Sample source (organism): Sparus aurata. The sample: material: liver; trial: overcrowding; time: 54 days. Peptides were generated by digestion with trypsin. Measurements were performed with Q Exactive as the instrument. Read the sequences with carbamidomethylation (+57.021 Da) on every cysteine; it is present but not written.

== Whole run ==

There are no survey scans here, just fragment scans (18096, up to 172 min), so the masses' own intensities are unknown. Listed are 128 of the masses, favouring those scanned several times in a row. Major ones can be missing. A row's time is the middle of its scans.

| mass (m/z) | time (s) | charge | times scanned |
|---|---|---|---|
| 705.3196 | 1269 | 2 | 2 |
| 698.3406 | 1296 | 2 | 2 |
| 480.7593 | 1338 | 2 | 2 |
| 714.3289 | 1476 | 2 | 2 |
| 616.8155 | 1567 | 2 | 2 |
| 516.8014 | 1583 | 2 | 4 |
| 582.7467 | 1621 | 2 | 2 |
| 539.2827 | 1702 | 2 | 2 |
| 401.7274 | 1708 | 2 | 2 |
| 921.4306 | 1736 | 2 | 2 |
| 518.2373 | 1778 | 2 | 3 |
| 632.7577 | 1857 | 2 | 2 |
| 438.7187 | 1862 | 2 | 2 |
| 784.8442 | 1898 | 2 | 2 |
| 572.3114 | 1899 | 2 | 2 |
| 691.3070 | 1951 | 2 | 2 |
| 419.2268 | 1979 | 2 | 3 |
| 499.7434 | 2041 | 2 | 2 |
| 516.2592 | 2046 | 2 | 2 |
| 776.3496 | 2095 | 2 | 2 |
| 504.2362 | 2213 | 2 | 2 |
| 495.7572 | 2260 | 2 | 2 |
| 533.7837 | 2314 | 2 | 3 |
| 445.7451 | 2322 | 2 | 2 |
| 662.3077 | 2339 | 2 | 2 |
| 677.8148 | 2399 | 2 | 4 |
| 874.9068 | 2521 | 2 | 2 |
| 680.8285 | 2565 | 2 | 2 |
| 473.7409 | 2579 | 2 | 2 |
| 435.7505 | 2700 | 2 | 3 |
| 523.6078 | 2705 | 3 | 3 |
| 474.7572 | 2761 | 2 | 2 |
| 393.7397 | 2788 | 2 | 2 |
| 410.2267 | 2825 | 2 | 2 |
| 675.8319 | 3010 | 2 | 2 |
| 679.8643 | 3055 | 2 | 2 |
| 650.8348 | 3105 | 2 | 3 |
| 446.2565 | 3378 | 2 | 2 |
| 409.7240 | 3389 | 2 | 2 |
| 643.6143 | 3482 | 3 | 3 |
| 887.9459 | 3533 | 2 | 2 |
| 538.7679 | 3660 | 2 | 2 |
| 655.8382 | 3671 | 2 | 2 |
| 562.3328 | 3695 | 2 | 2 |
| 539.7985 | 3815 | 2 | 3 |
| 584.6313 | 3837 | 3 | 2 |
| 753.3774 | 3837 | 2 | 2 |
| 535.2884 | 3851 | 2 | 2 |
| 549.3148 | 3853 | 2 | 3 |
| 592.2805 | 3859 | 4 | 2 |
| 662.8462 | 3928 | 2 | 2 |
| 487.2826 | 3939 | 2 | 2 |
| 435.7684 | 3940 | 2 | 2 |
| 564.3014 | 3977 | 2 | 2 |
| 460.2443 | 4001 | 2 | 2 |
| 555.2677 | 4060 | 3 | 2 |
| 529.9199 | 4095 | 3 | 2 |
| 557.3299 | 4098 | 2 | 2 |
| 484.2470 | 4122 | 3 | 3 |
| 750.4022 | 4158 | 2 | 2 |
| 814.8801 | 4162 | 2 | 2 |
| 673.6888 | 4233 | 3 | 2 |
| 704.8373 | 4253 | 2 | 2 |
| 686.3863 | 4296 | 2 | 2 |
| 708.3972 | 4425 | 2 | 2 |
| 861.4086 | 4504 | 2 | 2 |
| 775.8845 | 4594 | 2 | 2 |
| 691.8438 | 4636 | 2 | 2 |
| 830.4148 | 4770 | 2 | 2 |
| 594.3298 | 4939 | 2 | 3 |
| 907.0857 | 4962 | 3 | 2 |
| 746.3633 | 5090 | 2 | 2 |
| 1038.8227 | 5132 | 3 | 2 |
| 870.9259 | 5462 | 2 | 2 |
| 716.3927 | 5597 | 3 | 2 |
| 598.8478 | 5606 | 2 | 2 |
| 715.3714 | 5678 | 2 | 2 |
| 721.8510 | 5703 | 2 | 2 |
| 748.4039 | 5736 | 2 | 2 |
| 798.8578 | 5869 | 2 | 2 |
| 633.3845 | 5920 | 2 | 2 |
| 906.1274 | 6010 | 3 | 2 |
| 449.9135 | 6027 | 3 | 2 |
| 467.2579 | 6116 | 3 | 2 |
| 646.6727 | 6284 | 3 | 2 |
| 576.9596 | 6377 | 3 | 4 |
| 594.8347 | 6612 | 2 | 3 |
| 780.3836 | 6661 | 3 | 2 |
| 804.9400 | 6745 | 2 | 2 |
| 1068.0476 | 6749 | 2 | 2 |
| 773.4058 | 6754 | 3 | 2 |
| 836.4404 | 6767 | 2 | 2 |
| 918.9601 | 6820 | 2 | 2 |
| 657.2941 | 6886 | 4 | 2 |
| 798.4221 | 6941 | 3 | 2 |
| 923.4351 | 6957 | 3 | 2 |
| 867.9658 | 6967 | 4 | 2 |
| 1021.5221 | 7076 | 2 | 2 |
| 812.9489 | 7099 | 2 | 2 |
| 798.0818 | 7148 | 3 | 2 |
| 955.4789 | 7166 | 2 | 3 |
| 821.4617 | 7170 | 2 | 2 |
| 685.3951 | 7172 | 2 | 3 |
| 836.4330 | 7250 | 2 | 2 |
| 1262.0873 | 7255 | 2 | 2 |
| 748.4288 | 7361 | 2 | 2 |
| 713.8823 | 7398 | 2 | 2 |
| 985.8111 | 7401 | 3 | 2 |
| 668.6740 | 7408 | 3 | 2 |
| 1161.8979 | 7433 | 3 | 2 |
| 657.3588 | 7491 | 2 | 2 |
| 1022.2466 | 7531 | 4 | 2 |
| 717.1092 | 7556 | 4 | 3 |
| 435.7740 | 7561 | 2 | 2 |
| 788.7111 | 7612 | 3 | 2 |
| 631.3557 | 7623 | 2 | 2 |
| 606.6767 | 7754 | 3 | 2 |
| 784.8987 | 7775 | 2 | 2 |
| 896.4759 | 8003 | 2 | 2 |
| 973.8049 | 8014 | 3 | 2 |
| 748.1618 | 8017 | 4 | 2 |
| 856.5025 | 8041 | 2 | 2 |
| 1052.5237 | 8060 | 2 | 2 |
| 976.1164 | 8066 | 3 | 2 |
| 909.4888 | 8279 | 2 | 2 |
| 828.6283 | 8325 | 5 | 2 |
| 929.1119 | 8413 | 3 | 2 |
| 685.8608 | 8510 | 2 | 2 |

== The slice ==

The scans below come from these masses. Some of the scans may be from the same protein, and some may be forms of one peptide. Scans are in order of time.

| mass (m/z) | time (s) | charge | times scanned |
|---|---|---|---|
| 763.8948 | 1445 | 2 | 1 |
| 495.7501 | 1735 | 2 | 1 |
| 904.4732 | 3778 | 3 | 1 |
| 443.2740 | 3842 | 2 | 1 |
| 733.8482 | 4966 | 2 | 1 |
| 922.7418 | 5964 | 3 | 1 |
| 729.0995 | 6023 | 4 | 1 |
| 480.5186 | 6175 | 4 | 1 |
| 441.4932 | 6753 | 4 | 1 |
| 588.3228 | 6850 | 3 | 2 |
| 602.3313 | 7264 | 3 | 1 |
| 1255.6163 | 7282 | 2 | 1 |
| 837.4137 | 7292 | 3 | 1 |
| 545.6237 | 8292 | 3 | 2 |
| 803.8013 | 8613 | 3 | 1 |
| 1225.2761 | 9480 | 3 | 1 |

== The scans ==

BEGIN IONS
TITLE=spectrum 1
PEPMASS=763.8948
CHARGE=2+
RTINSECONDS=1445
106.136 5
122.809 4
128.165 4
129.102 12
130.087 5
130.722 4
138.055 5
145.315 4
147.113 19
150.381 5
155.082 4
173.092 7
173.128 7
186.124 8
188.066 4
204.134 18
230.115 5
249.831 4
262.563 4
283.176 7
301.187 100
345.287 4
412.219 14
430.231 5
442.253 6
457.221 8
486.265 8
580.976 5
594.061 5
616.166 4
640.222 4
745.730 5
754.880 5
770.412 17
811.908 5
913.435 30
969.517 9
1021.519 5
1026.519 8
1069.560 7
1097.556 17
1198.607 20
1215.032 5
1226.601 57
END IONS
Ions assigned: 301.19 y3, 1226.60 b11, 913.44 b8, 1198.61 a11, 147.11 y1, 204.13 y2, 1097.56 b10, 412.22 y4-H2O, 129.10 y1-H2O, 1026.52 b9, 486.27 b4, 457.22 b8++, 186.12 y2-H2O, 283.18 y3-H2O, 1069.56 a10, 430.23 y4, 130.09 y1-NH3, 155.08 int(PG)
Best hit: RVTEPSNEIAEPGK, probability 0.99
From: protein-glutamine gamma-glutamyltransferase (tgm2l, A0A671VEC6)

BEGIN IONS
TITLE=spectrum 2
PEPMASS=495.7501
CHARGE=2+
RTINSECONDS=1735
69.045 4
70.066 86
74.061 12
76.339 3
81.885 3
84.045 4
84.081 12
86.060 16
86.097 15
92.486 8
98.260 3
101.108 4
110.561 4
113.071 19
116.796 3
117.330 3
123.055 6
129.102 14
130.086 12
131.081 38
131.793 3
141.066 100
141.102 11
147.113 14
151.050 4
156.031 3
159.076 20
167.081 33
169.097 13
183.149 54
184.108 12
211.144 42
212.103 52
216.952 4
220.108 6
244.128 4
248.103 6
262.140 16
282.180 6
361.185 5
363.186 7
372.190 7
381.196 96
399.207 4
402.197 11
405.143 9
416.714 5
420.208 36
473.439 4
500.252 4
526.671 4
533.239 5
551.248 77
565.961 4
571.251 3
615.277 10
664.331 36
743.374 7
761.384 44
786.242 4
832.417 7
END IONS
Ions assigned: 141.07 b2-H2O, 381.20 y7++, 70.07 P immonium, 551.25 y5, 183.15 int(PL-CO), 212.10 b3-H2O, 761.38 y7, 211.14 int(PL), 131.08 a2, 420.21 y4, 664.33 y6, 159.08 b2, 262.14 y2, 86.10 L/I immonium, 147.11 y1, 129.10 y1-H2O, 169.10 int(AP), 130.09 y1-NH3, 84.08 K-NH3 immonium, 74.06 T immonium, 141.10 int(AP-CO), 402.20 y4-H2O, 615.28 int(PLMGTD), 405.14 int(MGTD), 743.37 y7-H2O, 832.42 y8, 372.19 y7-H2O++, 363.19 y3, 282.18 int(APL), 416.71 y8++, 533.24 y5-H2O, 500.25 int(PLMGT), 101.11 K immonium, 244.13 y2-H2O, 399.21 int(PLMG)
Best hit: GTAPLMGTDK, probability 0.99
From: Fructose-bisphosphate aldolase B (aldob, P53447)

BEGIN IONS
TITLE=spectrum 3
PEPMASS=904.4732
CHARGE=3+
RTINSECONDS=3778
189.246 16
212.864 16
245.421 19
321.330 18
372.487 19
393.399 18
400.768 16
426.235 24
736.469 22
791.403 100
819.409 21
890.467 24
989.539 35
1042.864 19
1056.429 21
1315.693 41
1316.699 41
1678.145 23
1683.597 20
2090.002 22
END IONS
Ions assigned: 791.40 y6, 1316.70 y11 iso1, 1315.69 y11, 989.54 y8, 426.24 b4, 890.47 y7
Best hit: EKPATNTVTPQQTPTQVVPEYQVR, probability 0.60
From: Leucine rich pentatricopeptide repeat containing (LRPPRC, A0A671YBL8), if the peptide is right

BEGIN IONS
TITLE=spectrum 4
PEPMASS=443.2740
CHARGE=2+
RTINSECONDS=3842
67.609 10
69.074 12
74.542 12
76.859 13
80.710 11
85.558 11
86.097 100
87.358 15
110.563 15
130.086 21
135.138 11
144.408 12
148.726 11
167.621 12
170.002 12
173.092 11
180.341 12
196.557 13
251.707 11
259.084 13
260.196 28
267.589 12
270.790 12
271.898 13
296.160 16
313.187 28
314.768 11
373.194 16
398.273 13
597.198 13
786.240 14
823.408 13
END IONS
Ions assigned: 86.10 L/I immonium, 313.19 b3, 260.20 y2, 130.09 y1-NH3, 296.16 b3-NH3
Best hit: VVNALELK, probability 0.80
From: Cholesterol transporter ABCA5 (ABCA5, A0A671XQI5), if the peptide is right

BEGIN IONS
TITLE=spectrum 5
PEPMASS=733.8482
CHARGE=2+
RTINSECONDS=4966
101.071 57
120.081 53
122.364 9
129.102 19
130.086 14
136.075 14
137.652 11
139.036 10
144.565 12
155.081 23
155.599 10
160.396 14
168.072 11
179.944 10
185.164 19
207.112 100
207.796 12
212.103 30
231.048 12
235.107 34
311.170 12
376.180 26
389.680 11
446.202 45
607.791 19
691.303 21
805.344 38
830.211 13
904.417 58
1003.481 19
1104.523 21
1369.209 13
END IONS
Ions assigned: 207.11 a2, 904.42 y7, 101.07 Q immonium, 120.08 F immonium, 446.20 b4-H2O, 805.34 y6, 235.11 b2, 376.18 y3, 1104.52 y9, 691.30 y5, 607.79 y10-H2O++, 129.10 y1-H2O, 1003.48 y8, 130.09 y1-NH3
Best hit: SFQTVVNWENDK, probability 0.99
From: Cellular retinoic acid-binding protein 1 (RBP7, A0A671WE28)

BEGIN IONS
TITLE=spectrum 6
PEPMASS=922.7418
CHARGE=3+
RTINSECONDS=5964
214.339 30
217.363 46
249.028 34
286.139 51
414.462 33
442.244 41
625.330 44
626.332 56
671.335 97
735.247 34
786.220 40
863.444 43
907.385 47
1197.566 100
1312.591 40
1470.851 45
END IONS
Ions assigned: 1197.57 y11, 286.14 b3, 907.39 y16-NH3++, 625.33 y5, 863.44 y7, 1312.59 y12
Best hit: GEVFAGGNGFQDFQDGGGYTHTTFTR, probability 0.60
From: Desmoplakin (DSP, A0A671Y523), if the peptide is right

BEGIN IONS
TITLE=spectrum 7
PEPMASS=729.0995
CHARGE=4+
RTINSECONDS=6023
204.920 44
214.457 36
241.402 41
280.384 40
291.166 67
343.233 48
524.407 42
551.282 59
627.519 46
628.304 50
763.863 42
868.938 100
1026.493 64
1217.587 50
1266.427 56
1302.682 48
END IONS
Ions assigned: 291.17 y3, 1026.49 y9, 551.28 y5, 628.30 y12++, 763.86 y15++
Best hit: GIVDTEDRDTLATAEAASAGFRDPYSGK, probability 0.60
From: Desmoplakin (DSP, A0A671Y523), if the peptide is right

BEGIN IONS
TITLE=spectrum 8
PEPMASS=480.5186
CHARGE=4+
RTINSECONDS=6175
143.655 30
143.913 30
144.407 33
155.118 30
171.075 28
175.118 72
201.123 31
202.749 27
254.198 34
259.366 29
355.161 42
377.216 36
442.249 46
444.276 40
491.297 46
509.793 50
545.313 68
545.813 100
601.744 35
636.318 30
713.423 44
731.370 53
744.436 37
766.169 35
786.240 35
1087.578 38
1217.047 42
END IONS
Ions assigned: 175.12 y1, 545.31 y10++, 731.37 b6, 509.79 y9++, 355.16 int(PQE), 444.28 y8++, 377.22 b3
Best hit: KFTPQEVAMATVTALRR, probability 0.90
From: Fructose-bisphosphate aldolase B (aldob, P53447)

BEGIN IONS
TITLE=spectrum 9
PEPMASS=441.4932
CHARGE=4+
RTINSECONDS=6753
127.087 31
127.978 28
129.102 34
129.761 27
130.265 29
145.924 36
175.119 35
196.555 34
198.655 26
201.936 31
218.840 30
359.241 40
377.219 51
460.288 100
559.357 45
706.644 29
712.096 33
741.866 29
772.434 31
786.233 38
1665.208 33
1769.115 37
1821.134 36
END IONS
Ions assigned: 460.29 y4, 377.22 b3, 559.36 y5, 359.24 y3, 175.12 y1
Best hit: KFTPQEVAMATVTALR, probability 0.90
From: Fructose-bisphosphate aldolase B (aldob, P53447)

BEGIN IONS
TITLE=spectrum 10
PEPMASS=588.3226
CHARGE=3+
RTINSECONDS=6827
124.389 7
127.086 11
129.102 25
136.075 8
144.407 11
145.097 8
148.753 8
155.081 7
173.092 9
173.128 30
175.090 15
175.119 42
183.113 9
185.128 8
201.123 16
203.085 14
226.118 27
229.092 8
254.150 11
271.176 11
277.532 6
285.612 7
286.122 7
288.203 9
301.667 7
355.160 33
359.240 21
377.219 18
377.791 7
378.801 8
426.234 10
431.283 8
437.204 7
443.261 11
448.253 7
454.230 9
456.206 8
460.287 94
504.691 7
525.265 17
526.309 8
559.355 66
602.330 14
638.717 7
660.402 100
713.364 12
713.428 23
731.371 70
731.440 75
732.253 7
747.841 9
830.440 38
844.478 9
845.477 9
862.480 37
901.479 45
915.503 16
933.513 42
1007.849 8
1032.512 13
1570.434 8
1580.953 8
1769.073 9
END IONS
Same neutral mass as scan 9, in a different charge state. Shared peaks include that scan's b3, y1, y3, y4 and y5.
Ions assigned: 660.40 y6, 460.29 y4, 731.44 y7, 731.37 b6, 559.36 y5, 901.48 b8, 933.51 y9, 175.12 y1, 830.44 b7, 862.48 y8, 355.16 int(PQE), 173.13 int(TV-CO), 226.12 int(PQ), 713.43 y7-H2O, 359.24 y3, 377.22 b3, 525.27 int(PQEVA), 201.12 int(TV), 915.50 y9-H2O, 175.09 int(AM-CO), 602.33 b5, 203.09 int(AM), 1032.51 b9, 713.36 b6-H2O, 271.18 y2-NH3, 443.26 y4-NH3, 173.09 int(AT), 183.11 int(TV-H2O), 454.23 int(PQEV), 288.20 y2, 844.48 y8-H2O, 145.10 int(AT-CO), 185.13 int(AL), 456.21 int(TPQE), 155.08 int(AT-H2O), 301.67 b5++
Best hit: KFTPQEVAMATVTALR, probability 0.99
From: Fructose-bisphosphate aldolase B (aldob, P53447)

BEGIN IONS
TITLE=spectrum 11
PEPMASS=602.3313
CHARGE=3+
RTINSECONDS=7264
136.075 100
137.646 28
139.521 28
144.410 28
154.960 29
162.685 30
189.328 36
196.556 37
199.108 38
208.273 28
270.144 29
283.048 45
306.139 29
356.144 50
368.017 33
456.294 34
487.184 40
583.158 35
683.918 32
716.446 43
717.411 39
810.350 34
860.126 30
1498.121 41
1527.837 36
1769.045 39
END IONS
Ions assigned: 136.08 Y immonium, 717.41 y6, 199.11 b2, 270.14 b3
Best hit: TPAISDLNLYEQTVLK, probability 0.60
From: Vitellogenin domain-containing protein (apobb.1, A0A671W882), if the peptide is right

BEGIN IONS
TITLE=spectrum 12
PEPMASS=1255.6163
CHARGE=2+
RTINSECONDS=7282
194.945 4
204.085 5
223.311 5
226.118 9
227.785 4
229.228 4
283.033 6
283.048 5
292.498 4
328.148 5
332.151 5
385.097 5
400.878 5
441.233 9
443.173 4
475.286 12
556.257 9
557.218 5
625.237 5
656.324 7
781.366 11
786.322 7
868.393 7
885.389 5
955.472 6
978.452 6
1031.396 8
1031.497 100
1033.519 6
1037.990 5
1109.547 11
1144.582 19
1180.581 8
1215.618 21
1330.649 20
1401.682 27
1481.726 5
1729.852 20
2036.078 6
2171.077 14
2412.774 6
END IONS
Ions assigned: 1031.50 y9, 1401.68 y13, 1215.62 y11, 1729.85 y16, 1330.65 y12, 1144.58 y10, 475.29 y4, 1109.55 b10, 781.37 b7, 226.12 int(PQ), 441.23 int(PTEL), 1180.58 b11, 656.32 int(PTELSQ), 978.45 b9-H2O, 328.15 int(PTE), 557.22 int(PSEQD)
Best hit: DPQPTELSQLADALPSEQDTQVK, probability 0.90
From: Vitellogenin domain-containing protein (apobb.1, A0A671W882)

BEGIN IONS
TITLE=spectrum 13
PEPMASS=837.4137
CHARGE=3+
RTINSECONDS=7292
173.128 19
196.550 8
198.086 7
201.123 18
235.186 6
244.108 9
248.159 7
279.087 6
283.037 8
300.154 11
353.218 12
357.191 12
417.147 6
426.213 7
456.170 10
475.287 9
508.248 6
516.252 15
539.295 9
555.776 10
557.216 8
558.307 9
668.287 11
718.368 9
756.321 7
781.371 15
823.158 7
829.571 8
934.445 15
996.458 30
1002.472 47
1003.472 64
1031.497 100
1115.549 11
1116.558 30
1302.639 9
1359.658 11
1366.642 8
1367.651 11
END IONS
Same neutral mass as scan 12, at another charge and at about the same time. Recurring here: that scan's b7, y4 and y9.
Ions assigned: 1031.50 y9, 996.46 b9, 781.37 b7, 934.45 y8, 516.25 y9++, 668.29 b6, 300.15 int(LAD), 1367.65 b13 iso1, 718.37 y6, 475.29 y4, 1366.64 b13, 557.22 int(PSEQD)
Best hit: DPQPTELSQLADALPSEQDTQVK, probability 0.90
From: Vitellogenin domain-containing protein (apobb.1, A0A671W882)

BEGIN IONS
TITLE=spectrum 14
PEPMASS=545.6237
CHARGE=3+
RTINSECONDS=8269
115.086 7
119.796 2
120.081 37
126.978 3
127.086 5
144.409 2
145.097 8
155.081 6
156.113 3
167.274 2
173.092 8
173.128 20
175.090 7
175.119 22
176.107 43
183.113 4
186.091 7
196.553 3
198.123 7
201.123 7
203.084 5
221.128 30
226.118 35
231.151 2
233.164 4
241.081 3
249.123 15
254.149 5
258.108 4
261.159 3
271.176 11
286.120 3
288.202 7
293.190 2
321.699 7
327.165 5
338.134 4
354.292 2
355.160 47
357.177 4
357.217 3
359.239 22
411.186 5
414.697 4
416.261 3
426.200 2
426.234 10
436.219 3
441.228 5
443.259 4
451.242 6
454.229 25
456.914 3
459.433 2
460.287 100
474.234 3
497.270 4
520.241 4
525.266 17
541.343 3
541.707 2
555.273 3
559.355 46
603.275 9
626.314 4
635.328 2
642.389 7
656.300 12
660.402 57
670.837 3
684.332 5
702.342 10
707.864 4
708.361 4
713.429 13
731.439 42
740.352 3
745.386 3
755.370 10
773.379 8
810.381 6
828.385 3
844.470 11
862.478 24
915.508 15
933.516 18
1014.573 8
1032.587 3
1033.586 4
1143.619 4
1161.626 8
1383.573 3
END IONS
Relative to scan 9, the neutral mass is about 128.09 Da lighter. The peaks in common include that scan's y1, y3, y4 and y5. Shifted by that mass: scan 9's b3 to 249.12 (b2 here).
Ions assigned: 460.29 y4, 660.40 y6, 355.16 int(PQE), 559.36 y5, 731.44 y7, 120.08 F immonium, 226.12 int(PQ), 221.13 a2, 454.23 int(PQEV), 862.48 y8, 175.12 y1, 359.24 y3, 173.13 int(TV-CO), 933.52 y9, 525.27 int(PQEVA), 915.51 y9-H2O, 249.12 b2, 713.43 y7-H2O, 271.18 y2-NH3, 844.47 y8-H2O, 755.37 b7-H2O, 702.34 b6, 603.28 b5, 1014.57 y10-H2O, 1161.63 y11, 773.38 b7, 173.09 int(AT), 145.10 int(AT-CO), 321.70 y6-H2O++, 288.20 y2, 201.12 int(TV), 198.12 int(PQ-CO), 175.09 int(AM-CO), 642.39 y6-H2O, 155.08 int(AT-H2O), 203.08 int(AM), 327.17 int(TPQ), 684.33 b6-H2O, 1143.62 y11-H2O, 183.11 int(TV-H2O), 357.18 int(QEV), 258.11 int(QE), 1033.59 y10 iso1, 443.26 y4-NH3, 1032.59 y10, 357.22 y7-H2O++, 541.34 y5-H2O, 474.23 b4, 745.39 a7
Best hit: FTPQEVAMATVTALR, probability 0.99
From: Fructose-bisphosphate aldolase B (aldob, P53447)

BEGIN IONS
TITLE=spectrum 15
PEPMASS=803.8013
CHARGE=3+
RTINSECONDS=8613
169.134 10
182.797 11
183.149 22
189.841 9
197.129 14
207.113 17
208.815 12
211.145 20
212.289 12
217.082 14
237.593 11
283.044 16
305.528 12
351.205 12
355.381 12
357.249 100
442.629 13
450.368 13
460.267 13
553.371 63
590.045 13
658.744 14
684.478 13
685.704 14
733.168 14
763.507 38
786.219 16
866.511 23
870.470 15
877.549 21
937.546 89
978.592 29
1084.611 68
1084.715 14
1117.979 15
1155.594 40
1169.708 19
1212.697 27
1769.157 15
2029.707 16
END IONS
Ions assigned: 357.25 y3, 937.55 b9, 1084.61 b10, 553.37 y5, 763.51 y7, 978.59 y9, 1212.70 y11, 866.51 b8, 183.15 int(PL-CO), 877.55 y8, 211.15 int(PL), 197.13 int(PV), 460.27 b9-H2O++, 169.13 int(PV-CO)
Best hit: AVVREPLTAFISFTNPLPVPLK, probability 0.90
From: protein-glutamine gamma-glutamyltransferase (tgm2l, A0A671VEC6)

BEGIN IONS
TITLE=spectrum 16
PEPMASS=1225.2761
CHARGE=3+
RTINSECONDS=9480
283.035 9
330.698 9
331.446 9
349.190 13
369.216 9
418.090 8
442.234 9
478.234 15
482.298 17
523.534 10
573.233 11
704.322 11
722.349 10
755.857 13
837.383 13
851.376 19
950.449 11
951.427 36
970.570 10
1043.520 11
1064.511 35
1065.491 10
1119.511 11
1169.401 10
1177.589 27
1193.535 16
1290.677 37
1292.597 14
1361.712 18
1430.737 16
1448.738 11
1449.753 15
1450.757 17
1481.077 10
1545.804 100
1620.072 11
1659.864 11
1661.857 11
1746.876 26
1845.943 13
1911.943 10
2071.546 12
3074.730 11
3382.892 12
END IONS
Ions assigned: 1545.80 y14, 1290.68 y11, 951.43 y8, 1064.51 y9, 1177.59 y10, 1746.88 y16, 851.38 b8, 1361.71 y12, 1450.76 y13 iso2, 482.30 int(PSALL), 1193.54 b12, 1430.74 y13-H2O, 478.23 y4, 1449.75 y13 iso1, 1292.60 b13, 837.38 y7, 1845.94 y17, 349.19 y3, 704.32 b7-H2O, 1659.86 y15, 1448.74 y13, 950.45 b9, 1065.49 b10
Best hit: TFDSSALEVDAGVFAM[Oxidation]GLVSNPSALLINDMLEMAK picked at isotope +1, probability 0.90
From: Vitellogenin domain-containing protein (apobb.1, A0A671W882)

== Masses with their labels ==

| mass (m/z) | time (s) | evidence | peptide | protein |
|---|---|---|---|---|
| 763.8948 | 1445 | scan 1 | RVTEPSNEIAEPGK | tgm2l |
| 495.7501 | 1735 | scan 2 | GTAPLMGTDK | aldob |
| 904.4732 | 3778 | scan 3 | EKPATNTVTPQQTPTQVVPEYQVR (uncertain) | LRPPRC, if the peptide is right |
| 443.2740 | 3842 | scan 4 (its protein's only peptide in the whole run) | VVNALELK (uncertain) | ABCA5, if the peptide is right (rests on one peptide) |
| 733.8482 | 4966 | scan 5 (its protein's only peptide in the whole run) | SFQTVVNWENDK | RBP7 (rests on one peptide) |
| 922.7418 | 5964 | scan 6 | GEVFAGGNGFQDFQDGGGYTHTTFTR (uncertain) | DSP, if the peptide is right |
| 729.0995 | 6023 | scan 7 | GIVDTEDRDTLATAEAASAGFRDPYSGK (uncertain) | DSP, if the peptide is right |
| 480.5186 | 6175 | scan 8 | KFTPQEVAMATVTALRR | aldob |
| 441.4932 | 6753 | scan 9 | KFTPQEVAMATVTALR | aldob |
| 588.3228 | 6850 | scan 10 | KFTPQEVAMATVTALR | aldob |
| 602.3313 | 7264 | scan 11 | TPAISDLNLYEQTVLK (uncertain) | apobb.1, if the peptide is right |
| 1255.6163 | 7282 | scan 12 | DPQPTELSQLADALPSEQDTQVK | apobb.1 |
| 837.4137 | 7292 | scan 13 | DPQPTELSQLADALPSEQDTQVK | apobb.1 |
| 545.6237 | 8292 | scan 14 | FTPQEVAMATVTALR | aldob |
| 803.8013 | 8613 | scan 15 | AVVREPLTAFISFTNPLPVPLK | tgm2l |
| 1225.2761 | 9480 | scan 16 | TFDSSALEVDAGVFAM[Oxidation]GLVSNPSALLINDMLEMAK picked at isotope +1 | apobb.1 |

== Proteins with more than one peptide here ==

- Scans 1 and 15: 2 peptides of protein-glutamine gamma-glutamyltransferase (tgm2l, A0A671VEC6). These scans cover residues 525-538 and 661-682 of its 760 residues.
- Scans 2, 8, 9, 10 and 14: 4 peptides of Fructose-bisphosphate aldolase B (aldob, P53447). These scans cover residues 112-121 and 243-259 of its 364 residues.
- Scans 12, 13 and 16: 2 peptides of Vitellogenin domain-containing protein (apobb.1, A0A671W882). These scans cover residues 376-410 and 543-565 of its 3768 residues. Scan 11 may belong here too.